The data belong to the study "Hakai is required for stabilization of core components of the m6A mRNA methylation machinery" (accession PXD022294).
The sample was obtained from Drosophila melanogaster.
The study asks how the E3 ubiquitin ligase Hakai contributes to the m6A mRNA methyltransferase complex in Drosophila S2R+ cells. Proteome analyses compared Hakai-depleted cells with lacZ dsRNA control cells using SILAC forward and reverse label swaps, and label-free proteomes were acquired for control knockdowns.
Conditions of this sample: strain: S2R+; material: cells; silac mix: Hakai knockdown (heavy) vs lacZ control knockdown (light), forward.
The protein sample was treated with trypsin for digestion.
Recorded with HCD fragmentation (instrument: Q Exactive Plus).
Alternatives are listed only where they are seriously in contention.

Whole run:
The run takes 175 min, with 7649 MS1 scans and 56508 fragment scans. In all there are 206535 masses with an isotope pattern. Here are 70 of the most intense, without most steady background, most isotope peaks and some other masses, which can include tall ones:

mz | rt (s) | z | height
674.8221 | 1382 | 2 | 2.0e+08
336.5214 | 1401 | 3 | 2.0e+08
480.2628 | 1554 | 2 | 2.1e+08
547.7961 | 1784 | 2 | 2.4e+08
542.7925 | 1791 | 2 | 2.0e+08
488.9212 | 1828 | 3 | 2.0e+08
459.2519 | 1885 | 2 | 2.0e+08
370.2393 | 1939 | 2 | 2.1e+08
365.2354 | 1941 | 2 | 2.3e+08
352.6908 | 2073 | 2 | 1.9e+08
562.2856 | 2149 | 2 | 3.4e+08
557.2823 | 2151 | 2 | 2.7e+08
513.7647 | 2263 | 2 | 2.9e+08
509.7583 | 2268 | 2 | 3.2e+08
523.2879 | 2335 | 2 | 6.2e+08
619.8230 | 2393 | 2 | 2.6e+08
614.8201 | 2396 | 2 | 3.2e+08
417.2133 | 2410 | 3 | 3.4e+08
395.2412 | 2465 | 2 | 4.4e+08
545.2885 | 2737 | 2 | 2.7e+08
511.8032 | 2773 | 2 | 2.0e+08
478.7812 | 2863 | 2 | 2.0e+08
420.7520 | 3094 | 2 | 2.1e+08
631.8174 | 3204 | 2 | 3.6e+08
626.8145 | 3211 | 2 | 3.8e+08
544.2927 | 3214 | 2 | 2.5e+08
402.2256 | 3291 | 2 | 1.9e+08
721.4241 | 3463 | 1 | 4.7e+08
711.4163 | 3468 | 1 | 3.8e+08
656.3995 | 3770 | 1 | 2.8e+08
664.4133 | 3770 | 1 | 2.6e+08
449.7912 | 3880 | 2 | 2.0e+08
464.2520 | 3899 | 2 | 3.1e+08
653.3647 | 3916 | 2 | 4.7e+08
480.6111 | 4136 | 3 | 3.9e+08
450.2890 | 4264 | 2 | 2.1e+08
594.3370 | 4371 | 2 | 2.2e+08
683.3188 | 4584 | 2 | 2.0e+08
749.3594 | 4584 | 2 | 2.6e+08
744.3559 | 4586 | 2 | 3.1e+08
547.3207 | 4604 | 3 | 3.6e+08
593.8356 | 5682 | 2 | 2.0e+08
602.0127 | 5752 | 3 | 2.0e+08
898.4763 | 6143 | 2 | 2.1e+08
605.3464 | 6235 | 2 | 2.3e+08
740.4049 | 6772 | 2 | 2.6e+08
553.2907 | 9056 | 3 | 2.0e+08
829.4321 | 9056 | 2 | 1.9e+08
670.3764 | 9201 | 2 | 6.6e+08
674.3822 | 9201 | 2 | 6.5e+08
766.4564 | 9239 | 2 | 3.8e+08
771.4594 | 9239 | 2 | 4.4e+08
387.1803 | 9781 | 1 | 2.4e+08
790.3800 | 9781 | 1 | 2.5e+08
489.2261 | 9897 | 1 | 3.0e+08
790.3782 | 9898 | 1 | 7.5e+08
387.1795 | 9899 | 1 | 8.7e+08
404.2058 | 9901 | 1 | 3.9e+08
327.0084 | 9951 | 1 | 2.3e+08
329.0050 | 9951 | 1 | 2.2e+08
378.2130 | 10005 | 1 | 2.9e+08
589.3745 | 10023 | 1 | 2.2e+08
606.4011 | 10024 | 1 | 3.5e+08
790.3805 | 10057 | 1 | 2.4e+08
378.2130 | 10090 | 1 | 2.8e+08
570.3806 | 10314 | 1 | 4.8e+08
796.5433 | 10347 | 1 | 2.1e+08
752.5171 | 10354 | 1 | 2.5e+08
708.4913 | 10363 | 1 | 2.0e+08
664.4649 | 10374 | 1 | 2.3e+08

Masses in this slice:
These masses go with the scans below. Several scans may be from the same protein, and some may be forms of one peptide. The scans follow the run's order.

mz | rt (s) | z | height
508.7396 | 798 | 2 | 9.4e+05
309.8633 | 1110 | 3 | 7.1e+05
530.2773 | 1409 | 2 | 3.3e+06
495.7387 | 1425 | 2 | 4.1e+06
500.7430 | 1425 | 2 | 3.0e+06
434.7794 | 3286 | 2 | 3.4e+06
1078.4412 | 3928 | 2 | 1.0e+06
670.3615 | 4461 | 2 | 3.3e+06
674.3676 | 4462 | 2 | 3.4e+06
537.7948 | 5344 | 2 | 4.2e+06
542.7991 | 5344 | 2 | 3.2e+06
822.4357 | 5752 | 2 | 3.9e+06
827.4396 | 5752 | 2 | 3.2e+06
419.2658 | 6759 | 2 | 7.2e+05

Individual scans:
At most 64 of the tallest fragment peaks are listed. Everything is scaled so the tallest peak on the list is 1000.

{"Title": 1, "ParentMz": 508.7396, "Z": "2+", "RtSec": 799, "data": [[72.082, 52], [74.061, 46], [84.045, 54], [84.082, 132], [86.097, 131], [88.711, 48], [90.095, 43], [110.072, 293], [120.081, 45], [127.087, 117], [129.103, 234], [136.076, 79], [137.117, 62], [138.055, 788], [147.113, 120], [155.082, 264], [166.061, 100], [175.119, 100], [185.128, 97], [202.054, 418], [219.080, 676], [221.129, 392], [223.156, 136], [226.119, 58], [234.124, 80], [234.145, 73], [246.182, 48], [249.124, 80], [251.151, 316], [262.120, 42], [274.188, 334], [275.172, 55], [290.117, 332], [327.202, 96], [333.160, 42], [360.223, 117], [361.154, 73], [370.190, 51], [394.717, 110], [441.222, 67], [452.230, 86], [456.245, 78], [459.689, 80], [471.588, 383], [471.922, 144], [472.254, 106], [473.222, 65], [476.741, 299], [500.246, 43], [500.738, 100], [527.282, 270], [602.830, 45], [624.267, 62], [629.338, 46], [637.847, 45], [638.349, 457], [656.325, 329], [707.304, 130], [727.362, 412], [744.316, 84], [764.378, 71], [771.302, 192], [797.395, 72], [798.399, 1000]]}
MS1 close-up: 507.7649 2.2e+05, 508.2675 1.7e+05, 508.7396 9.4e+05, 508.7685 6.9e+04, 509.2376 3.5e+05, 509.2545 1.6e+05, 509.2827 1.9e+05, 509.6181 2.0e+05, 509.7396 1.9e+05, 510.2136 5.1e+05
Peptide candidates:
  AM[Oxidation]AAEAEAAR[Label:13C(6)15N(4)] | high
From: Mec2 (Mec2, Q9VWL0)
Ion assignments:
mz,ion
84.045,immonium E-H2O
155.082,b2-CH4SO+
185.128,y1+
219.080,b2+
226.119,b3-CH4SO+
262.120,a3+
290.117,b3+
327.202,y3+
333.160,a4+
361.154,b4+
441.222,y9-CH4SO++
456.245,y4+
473.222,y9++
476.741,parent-CH4SO++
527.282,y5+
656.325,y6+
727.362,y7+
798.399,y8+

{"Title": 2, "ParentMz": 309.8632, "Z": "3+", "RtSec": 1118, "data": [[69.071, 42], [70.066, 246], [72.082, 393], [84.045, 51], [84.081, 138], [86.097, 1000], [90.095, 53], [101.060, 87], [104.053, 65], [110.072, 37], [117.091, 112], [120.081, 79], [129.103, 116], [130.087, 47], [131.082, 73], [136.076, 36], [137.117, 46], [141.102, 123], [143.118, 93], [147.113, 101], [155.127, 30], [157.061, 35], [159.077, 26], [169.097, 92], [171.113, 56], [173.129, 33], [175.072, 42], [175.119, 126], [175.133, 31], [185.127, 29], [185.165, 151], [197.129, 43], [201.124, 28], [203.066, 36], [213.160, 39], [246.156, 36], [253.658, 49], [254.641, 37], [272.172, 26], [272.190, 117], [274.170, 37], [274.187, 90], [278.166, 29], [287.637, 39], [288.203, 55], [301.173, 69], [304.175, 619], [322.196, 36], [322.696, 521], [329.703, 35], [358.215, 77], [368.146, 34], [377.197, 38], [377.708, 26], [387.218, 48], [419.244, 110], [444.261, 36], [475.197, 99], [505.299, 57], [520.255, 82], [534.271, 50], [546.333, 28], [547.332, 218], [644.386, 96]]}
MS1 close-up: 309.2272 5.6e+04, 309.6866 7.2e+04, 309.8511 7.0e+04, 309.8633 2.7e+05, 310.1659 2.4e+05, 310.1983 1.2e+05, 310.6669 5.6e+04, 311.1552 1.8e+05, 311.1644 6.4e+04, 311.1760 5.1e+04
Peptide candidates:
  IVAPPER[Label:13C(6)15N(4)]K[Label:13C(6)15N(2)] | fairly high
From: Actin-42A (Act42A, P02572)
Ion assignments:
mz,ion
70.066,immonium P
72.082,immonium V
84.045,immonium E-H2O
86.097,immonium L/I
137.117,y1-H2O+
141.102,internal-AP-CO
143.118,internal-VA-CO
155.127,y1+
169.097,internal-AP
171.113,internal-VA
185.165,a2+
213.160,b2+
274.170,y4++
322.696,y5++
358.215,y6++
547.332,y4+
644.386,y5+

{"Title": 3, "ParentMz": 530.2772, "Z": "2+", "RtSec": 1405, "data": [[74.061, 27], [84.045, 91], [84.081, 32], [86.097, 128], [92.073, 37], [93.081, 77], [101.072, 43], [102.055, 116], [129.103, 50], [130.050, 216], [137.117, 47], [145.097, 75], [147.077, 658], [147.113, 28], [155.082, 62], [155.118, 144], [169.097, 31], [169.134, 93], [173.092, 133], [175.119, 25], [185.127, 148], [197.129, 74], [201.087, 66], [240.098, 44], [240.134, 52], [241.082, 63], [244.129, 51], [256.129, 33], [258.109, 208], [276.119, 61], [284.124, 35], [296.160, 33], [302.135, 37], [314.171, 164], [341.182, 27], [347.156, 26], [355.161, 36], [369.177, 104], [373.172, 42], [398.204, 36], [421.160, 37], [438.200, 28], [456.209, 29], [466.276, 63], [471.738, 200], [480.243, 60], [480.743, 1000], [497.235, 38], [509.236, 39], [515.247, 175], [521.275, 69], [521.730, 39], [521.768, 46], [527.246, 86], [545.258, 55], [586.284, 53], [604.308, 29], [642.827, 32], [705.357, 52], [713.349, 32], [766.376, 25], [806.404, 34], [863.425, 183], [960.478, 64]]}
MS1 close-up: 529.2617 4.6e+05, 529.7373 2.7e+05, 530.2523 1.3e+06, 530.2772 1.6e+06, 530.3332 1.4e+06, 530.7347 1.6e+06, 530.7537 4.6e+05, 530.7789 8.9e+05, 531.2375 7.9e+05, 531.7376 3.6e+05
Peptide candidates:
  VPGTTQQYR[Label:13C(6)15N(4)] | high
From: Mec2 (Mec2, Q9VWL0)
Ion assignments:
mz,ion
74.061,immonium T
84.045,immonium Q-NH3
101.072,immonium Q
169.134,a2+
185.127,y1+
197.129,b2+
256.129,internal-PGT
471.738,y8-H2O++
480.743,y8++
521.275,parent-H2O++
521.768,parent-NH3++
604.308,y4+
705.357,y5+
806.404,y6+
863.425,y7+
960.478,y8+

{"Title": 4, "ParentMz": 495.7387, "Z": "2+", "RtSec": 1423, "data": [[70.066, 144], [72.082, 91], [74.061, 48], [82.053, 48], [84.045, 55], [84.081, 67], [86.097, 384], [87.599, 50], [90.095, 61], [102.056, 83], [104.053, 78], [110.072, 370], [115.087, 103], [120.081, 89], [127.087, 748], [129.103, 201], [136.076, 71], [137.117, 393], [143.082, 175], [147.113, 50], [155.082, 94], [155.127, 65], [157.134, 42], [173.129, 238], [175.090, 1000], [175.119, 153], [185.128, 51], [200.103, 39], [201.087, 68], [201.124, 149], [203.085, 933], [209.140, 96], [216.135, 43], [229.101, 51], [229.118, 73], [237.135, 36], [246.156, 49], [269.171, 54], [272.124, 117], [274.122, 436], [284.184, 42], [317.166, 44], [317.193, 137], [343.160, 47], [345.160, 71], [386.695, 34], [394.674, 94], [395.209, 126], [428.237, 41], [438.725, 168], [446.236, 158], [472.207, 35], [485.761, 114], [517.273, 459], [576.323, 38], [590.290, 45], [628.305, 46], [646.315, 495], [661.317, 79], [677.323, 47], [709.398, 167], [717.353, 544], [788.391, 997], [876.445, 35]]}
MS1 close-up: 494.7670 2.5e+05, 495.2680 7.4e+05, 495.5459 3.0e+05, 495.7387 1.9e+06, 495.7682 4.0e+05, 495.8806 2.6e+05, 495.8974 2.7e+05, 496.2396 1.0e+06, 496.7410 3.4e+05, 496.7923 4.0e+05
Peptide candidates:
  AMAAEAEAAR | high
From: Mec2 (Mec2, Q9VWL0)
Ion assignments:
mz,ion
84.045,immonium E-H2O
102.056,immonium E
104.053,immonium M
115.087,internal-AA-CO
143.082,internal-AA
175.090,a2+
175.119,y1+
201.087,internal-AE
203.085,b2+
246.156,y2+
272.124,internal-AAE
274.122,b3+
317.166,a4+
317.193,y3+
343.160,internal-AAEA
345.160,b4+
446.236,y4+
517.273,y5+
628.305,y6-H2O+
646.315,y6+
717.353,y7+
788.391,y8+

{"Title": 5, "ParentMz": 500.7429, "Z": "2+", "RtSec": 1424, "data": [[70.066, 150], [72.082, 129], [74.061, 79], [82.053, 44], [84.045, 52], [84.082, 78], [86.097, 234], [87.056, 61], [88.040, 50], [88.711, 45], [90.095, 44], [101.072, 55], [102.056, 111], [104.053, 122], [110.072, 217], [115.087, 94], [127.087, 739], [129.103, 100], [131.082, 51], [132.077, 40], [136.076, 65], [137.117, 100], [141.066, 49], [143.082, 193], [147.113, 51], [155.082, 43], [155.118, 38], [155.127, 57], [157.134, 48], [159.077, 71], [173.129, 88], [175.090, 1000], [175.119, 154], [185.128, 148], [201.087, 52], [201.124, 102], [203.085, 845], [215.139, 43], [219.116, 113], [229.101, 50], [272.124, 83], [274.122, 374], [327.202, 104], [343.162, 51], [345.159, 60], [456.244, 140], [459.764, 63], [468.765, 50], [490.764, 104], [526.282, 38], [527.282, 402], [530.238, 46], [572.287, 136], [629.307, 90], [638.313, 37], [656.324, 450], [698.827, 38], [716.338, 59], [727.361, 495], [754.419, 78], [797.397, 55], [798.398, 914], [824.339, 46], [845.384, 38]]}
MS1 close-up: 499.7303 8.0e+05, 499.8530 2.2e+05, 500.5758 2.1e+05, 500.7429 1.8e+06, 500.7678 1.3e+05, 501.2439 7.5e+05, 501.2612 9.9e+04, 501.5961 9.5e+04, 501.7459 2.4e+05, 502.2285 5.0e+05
Compared with scan 4, the neutral mass is about 10.01 Da heavier. Shared peaks include that scan's b2+, b3+ and b4+. Moved by the same mass: that scan's y1+ to 185.128, y3+ to 327.202, y4+ to 456.244, y5+ to 527.282, y6+ to 656.324.
Peptide candidates:
  AMAAEAEAAR[Label:13C(6)15N(4)] | high
From: Mec2 (Mec2, Q9VWL0)
Ion assignments:
mz,ion
84.045,immonium E-H2O
102.056,immonium E
104.053,immonium M
115.087,internal-AA-CO
143.082,internal-AA
175.090,a2+
185.128,y1+
201.087,internal-AE
203.085,b2+
272.124,internal-AAE
274.122,b3+
327.202,y3+
343.162,internal-AAEA
345.159,b4+
456.244,y4+
527.282,y5+
638.313,y6-H2O+
656.324,y6+
727.361,y7+
798.398,y8+

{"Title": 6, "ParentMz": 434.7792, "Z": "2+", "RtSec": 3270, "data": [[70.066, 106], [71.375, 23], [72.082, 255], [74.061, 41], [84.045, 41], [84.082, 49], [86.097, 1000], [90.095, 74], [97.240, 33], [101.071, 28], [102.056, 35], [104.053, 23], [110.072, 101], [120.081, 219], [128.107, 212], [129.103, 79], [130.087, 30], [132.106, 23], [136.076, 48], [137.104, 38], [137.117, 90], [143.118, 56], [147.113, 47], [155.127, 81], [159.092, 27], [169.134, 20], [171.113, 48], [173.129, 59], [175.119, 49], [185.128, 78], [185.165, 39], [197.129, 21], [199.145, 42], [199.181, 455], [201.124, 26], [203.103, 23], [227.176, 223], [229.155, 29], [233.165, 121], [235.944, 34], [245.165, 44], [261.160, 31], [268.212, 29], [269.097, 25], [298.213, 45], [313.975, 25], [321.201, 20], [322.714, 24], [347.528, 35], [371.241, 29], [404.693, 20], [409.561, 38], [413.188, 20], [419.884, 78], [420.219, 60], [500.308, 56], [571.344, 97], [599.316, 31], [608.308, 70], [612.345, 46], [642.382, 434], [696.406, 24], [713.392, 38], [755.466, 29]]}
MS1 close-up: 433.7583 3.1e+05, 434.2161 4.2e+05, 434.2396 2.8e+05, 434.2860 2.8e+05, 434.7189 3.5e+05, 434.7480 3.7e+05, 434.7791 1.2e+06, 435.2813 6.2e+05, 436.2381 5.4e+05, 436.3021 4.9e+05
Peptide candidates:
  LLAATTLR[Label:13C(6)15N(4)] | high
From: Mec2 (Mec2, Q9VWL0)
Ion assignments:
mz,ion
74.061,immonium T
86.097,immonium L/I
185.128,y1+
199.181,a2+
203.103,internal-TT
227.176,b2+
298.213,b3+
500.308,y4+
571.344,b6+
642.382,y6+
755.466,y7+

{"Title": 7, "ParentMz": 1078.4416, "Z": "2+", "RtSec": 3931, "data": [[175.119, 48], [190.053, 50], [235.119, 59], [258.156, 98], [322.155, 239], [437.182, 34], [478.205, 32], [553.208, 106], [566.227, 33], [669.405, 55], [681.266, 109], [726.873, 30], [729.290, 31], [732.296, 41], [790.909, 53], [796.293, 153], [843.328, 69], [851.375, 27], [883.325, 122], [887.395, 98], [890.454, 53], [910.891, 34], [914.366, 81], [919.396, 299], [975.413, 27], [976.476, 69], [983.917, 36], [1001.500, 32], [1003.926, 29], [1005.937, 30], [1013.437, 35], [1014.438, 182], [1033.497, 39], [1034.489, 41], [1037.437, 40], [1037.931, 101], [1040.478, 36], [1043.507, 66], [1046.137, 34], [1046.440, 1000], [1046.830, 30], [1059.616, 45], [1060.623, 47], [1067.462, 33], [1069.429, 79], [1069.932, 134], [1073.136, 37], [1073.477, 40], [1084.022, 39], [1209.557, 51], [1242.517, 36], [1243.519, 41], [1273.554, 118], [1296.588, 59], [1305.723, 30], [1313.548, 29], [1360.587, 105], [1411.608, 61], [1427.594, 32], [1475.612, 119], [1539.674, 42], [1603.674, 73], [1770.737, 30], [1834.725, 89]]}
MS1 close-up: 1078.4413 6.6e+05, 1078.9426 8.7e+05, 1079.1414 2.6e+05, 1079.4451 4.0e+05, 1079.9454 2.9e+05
Peptide candidates:
  [Acetyl]-M[Oxidation]EPHQDSPVYANYEDM[Oxidation]R | high
From: Mec2 (Mec2, Q9VWL0)
Ion assignments:
mz,ion
175.119,y1+
190.053,b1+
235.119,internal-PH
258.156,y2-CH4SO+
322.155,y2+
437.182,y3+
478.205,internal-PHQD
553.208,b4+
566.227,y4+
681.266,b5+
729.290,y5+
732.296,b6-CH4SO+
796.293,b6+
843.328,y6+
883.325,b7+
887.395,y15-CH4SO++
914.366,y7+
919.396,y15++
983.917,y16++
1013.437,y8-CH4SO+
1046.440,parent-CH4SO++
1069.429,parent-H2O++
1069.932,parent-NH3++
1209.557,y10-CH4SO+
1242.517,b10+
1243.519,b10+ isotope
1273.554,y10+
1296.588,y11-CH4SO+
1313.548,b11+
1360.587,y11+
1411.608,y12-CH4SO+
1427.594,b12+
1475.612,y12+
1539.674,y13-CH4SO+
1603.674,y13+
1770.737,b15-CH4SO+
1834.725,b15+

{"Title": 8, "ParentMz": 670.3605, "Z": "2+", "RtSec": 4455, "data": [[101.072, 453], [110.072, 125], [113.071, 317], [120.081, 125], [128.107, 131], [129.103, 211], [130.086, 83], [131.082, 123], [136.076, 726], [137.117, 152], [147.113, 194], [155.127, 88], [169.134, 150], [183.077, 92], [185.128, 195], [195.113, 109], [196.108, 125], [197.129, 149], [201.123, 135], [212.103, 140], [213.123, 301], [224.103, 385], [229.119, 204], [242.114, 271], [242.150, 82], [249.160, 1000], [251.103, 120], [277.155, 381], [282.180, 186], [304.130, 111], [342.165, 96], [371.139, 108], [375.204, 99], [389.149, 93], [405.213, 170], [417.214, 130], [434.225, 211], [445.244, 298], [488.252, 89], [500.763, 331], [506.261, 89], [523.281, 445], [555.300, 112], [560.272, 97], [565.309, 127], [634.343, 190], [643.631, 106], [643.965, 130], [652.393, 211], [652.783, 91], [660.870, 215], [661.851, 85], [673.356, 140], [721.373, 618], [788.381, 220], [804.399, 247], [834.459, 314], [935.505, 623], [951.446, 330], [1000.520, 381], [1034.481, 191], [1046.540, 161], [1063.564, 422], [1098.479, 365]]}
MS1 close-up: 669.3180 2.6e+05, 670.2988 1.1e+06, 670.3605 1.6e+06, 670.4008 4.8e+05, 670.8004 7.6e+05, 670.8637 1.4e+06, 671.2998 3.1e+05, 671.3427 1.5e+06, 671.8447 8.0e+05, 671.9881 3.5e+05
Peptide candidates:
  YLQTLSSISAEK | high
From: Mec2 (Mec2, Q9VWL0)
Ion assignments:
mz,ion
101.072,immonium Q
129.103,y1-H2O+
130.086,y1-NH3+
136.076,immonium Y
147.113,y1+
201.123,internal-LS
242.150,internal-LQ
249.160,a2+
277.155,b2+
405.213,b3+
434.225,y4+
488.252,b4-H2O+
506.261,b4+
523.281,y10-H2O++
634.343,y6+
661.851,parent-NH3++
721.373,y7+
834.459,y8+
935.505,y9+
1063.564,y10+

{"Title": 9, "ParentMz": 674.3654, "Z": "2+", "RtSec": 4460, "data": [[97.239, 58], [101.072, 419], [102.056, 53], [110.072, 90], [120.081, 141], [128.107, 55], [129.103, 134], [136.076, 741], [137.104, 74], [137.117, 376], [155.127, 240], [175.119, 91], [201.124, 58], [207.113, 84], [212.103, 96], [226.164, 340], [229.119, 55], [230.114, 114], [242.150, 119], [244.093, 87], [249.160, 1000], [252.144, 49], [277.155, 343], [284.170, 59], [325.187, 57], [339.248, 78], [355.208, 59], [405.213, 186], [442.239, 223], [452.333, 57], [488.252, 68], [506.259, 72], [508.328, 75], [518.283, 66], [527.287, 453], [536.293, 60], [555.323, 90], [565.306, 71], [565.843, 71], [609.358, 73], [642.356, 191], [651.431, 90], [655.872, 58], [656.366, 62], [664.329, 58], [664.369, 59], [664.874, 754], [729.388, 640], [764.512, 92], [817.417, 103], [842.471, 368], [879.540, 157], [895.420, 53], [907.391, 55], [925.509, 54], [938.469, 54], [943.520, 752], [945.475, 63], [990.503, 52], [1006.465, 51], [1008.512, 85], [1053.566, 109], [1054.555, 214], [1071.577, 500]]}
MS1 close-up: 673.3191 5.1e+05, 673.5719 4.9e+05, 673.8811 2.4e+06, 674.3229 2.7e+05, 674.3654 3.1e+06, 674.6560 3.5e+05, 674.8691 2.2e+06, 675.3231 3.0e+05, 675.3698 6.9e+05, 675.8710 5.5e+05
Compared with scan 8, this peptide measures about 8.01 Da heavier. Shared peaks include that scan's b2+, b3+ and b4+. Shifted by that mass: scan 8's y1+ to 155.127, y4+ to 442.239, y6+ to 642.356, y7+ to 729.388, y8+ to 842.471.
Peptide candidates:
  YLQTLSSISAEK[Label:13C(6)15N(2)] | high
From: Mec2 (Mec2, Q9VWL0)
Ion assignments:
mz,ion
101.072,immonium Q
102.056,immonium E
136.076,immonium Y
137.117,y1-H2O+
155.127,y1+
201.124,internal-LS
212.103,internal-QT-H2O
230.114,internal-QT
242.150,internal-LQ
249.160,a2+
277.155,b2+
284.170,y2+
355.208,y3+
405.213,b3+
442.239,y4+
488.252,b4-H2O+
506.259,b4+
527.287,y10-H2O++
536.293,y10++
555.323,y5+
642.356,y6+
729.388,y7+
842.471,y8+
925.509,y9-H2O+
943.520,y9+
1053.566,y10-H2O+
1054.555,y10-NH3+
1071.577,y10+

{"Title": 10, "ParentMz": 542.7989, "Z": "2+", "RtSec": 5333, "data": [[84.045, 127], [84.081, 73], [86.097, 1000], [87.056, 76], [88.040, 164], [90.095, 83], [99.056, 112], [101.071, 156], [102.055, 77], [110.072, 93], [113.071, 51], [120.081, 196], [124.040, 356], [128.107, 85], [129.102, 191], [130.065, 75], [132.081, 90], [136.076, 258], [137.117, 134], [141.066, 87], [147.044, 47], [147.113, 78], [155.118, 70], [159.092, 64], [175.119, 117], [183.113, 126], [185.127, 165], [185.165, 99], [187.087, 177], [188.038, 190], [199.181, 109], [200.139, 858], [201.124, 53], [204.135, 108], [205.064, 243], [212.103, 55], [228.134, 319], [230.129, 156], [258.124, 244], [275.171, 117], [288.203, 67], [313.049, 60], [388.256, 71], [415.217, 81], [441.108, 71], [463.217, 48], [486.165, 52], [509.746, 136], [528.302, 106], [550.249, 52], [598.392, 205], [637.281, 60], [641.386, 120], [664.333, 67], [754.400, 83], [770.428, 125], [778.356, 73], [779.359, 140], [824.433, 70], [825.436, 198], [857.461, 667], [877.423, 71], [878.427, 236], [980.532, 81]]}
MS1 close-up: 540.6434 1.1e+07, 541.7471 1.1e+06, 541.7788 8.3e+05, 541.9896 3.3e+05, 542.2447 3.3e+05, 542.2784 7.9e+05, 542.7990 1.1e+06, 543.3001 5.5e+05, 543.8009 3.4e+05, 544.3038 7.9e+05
Peptide candidates:
  NLSELLTER[Label:13C(6)15N(4)] | high
From: Mec2 (Mec2, Q9VWL0)
Ion assignments:
mz,ion
84.045,immonium E-H2O
86.097,immonium L/I
87.056,a1+
102.055,immonium E
185.127,y1+
200.139,a2+
228.134,b2+
415.217,y3+
528.302,y4+
641.386,y5+
754.400,b7-NH3+
770.428,y6+
857.461,y7+

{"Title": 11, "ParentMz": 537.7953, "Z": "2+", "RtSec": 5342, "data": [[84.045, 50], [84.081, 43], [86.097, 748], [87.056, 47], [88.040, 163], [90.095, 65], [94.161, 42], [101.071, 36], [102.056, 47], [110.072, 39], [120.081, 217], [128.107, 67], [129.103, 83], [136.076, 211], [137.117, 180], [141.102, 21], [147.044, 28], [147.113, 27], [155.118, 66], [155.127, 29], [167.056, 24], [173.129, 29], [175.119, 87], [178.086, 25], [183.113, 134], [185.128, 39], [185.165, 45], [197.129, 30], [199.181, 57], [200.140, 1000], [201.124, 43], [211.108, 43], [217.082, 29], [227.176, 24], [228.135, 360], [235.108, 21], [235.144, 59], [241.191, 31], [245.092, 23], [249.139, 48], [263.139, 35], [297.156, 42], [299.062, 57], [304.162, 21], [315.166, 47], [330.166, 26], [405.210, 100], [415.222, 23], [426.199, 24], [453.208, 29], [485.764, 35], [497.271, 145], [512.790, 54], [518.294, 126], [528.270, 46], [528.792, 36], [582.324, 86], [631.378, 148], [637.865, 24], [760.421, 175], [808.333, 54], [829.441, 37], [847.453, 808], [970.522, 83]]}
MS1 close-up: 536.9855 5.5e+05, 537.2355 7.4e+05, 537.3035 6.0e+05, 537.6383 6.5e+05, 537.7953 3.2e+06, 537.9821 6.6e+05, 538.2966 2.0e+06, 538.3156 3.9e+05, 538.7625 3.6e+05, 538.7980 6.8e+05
Relative to scan 10, the neutral mass is about 10.01 Da lighter. Recurring here: scan 10's b2+. Shifted by that mass: that scan's y1+ to 175.119, y3+ to 405.210, y4+ to 518.294, y5+ to 631.378, y6+ to 760.421.
Peptide candidates:
  NLSELLTER | high
From: Mec2 (Mec2, Q9VWL0)
Ion assignments:
mz,ion
84.045,immonium E-H2O
86.097,immonium L/I
87.056,a1+
102.056,immonium E
173.129,internal-LS-CO
175.119,y1+
183.113,internal-LS-H2O
199.181,internal-LL-CO
200.140,a2+
201.124,internal-LS
211.108,b2-NH3+
217.082,internal-SE
227.176,internal-LL
228.135,b2+
297.156,b3-H2O+
304.162,y2+
315.166,b3+
330.166,internal-LSE
405.210,y3+
415.222,y7-H2O++
426.199,b4-H2O+
518.294,y4+
528.792,parent-H2O++
631.378,y5+
760.421,y6+
829.441,y7-H2O+
847.453,y7+

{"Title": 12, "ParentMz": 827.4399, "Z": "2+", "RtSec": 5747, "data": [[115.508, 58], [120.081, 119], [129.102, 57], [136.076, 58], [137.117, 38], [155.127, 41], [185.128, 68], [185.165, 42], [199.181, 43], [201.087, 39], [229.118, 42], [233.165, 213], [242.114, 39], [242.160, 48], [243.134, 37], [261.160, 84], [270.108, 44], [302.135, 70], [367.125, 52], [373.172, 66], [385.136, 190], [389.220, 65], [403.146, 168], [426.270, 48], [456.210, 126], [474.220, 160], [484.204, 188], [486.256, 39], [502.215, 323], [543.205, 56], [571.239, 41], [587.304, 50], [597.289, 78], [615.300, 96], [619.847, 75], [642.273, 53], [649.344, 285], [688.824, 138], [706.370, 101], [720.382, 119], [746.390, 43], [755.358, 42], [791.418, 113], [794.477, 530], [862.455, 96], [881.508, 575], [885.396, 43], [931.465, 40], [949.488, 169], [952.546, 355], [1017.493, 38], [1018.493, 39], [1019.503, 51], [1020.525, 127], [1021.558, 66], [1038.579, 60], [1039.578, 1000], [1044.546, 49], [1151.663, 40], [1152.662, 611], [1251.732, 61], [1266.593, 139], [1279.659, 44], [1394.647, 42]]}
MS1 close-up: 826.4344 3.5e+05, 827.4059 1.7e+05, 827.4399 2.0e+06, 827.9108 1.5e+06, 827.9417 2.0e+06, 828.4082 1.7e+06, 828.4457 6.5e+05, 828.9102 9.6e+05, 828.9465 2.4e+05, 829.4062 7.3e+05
Peptide candidates:
  EASDVISASPSALQLR[Label:13C(6)15N(4)] | high
From: Mec2 (Mec2, Q9VWL0)
Ion assignments:
mz,ion
185.128,y1+
201.087,b2+
270.108,b3-H2O+
302.135,internal-SDV
373.172,internal-ASDV
385.136,b4-H2O+
403.146,b4+
426.270,y3+
474.220,a5+
484.204,b5-H2O+
502.215,b5+
587.304,a6+
597.289,b6-H2O+
615.300,b6+
755.358,b8-H2O+
794.477,y7+
881.508,y8+
952.546,y9+
1021.558,y10-H2O+
1039.578,y10+
1152.662,y11+
1251.732,y12+

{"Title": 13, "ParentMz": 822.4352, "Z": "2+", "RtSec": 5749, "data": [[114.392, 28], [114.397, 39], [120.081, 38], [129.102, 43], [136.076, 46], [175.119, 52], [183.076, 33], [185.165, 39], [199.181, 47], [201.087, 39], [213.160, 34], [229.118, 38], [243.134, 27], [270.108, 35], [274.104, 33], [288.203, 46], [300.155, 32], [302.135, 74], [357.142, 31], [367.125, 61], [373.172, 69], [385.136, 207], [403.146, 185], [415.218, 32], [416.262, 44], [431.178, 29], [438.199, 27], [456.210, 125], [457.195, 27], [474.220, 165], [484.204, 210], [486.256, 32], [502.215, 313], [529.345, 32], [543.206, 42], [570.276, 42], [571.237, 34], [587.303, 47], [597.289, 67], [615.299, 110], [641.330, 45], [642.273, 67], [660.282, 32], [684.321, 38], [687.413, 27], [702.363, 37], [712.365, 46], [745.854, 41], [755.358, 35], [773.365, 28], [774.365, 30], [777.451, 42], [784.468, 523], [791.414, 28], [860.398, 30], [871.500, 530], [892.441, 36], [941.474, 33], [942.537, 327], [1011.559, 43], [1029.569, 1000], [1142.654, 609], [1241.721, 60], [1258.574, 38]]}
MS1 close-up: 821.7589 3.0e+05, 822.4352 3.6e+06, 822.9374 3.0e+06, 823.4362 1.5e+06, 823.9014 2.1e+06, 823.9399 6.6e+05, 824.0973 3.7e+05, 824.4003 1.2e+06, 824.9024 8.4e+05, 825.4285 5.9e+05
Against scan 12, the neutral mass is about 10.01 Da lighter. The peaks in common include scan 12's b2+, b4+, b5+ and b6+. Moved by the same mass: that scan's y1+ to 175.119, y3+ to 416.262, y7+ to 784.468, y8+ to 871.500, y9+ to 942.537.
Peptide candidates:
  EASDVISASPSALQLR | high
From: Mec2 (Mec2, Q9VWL0)
Ion assignments:
mz,ion
175.119,y1+
183.076,b2-H2O+
185.165,internal-VI-CO
201.087,b2+
213.160,internal-VI
270.108,b3-H2O+
274.104,internal-ASD
288.203,y2+
302.135,internal-SDV
373.172,internal-ASDV
385.136,b4-H2O+
403.146,b4+
415.218,internal-SDVI
416.262,y3+
474.220,a5+
484.204,b5-H2O+
502.215,b5+
529.345,y4+
587.303,a6+
597.289,b6-H2O+
615.299,b6+
684.321,b7-H2O+
687.413,y6+
755.358,b8-H2O+
773.365,b8+
784.468,y7+
860.398,b9+
871.500,y8+
942.537,y9+
1011.559,y10-H2O+
1029.569,y10+
1142.654,y11+
1241.721,y12+

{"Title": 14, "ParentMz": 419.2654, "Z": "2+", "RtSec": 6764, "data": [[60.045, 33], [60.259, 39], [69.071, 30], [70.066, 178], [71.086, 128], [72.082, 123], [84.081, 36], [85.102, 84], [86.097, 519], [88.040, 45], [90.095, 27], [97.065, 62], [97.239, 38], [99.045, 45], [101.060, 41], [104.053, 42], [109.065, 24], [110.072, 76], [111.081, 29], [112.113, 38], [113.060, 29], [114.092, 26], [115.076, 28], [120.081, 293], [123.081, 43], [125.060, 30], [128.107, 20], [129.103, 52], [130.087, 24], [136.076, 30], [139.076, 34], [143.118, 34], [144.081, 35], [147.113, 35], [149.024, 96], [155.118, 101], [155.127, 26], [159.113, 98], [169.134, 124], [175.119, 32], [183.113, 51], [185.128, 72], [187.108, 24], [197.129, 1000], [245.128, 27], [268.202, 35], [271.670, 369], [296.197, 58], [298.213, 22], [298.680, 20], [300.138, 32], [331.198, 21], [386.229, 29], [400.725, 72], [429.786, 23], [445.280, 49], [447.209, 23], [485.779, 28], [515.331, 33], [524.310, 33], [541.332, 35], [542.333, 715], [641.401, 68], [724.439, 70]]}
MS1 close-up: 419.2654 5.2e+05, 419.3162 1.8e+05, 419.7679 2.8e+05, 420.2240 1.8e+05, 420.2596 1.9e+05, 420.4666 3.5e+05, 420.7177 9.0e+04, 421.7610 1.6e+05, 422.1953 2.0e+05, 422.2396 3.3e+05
Peptide candidates: no confident match

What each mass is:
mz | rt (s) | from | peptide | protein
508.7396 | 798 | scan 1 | AM[Oxidation]AAEAEAAR[Label:13C(6)15N(4)] | Mec2
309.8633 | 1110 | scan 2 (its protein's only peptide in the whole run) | IVAPPER[Label:13C(6)15N(4)]K[Label:13C(6)15N(2)] | Act42A (rests on one peptide)
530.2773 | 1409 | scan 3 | VPGTTQQYR[Label:13C(6)15N(4)] | Mec2
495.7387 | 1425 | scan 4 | AMAAEAEAAR | Mec2
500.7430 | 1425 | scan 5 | AMAAEAEAAR[Label:13C(6)15N(4)] | Mec2
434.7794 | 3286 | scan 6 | LLAATTLR[Label:13C(6)15N(4)] | Mec2
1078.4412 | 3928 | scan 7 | [Acetyl]-M[Oxidation]EPHQDSPVYANYEDM[Oxidation]R | Mec2
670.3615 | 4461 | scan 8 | YLQTLSSISAEK | Mec2
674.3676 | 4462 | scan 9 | YLQTLSSISAEK[Label:13C(6)15N(2)] | Mec2
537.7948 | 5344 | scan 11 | NLSELLTER | Mec2
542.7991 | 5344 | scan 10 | NLSELLTER[Label:13C(6)15N(4)] | Mec2
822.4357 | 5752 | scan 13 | EASDVISASPSALQLR | Mec2
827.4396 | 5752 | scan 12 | EASDVISASPSALQLR[Label:13C(6)15N(4)] | Mec2
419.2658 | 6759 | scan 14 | unknown | -

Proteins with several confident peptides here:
- Scans 1, 3, 4, 5, 6, 7, 8, 9, 10, 11, 12 and 13: 7 peptides of Mec2 (Mec2, Q9VWL0). These scans cover residues 1-17, 44-52, 179-186, 193-201, 240-249 and 270-297 of its 350 residues.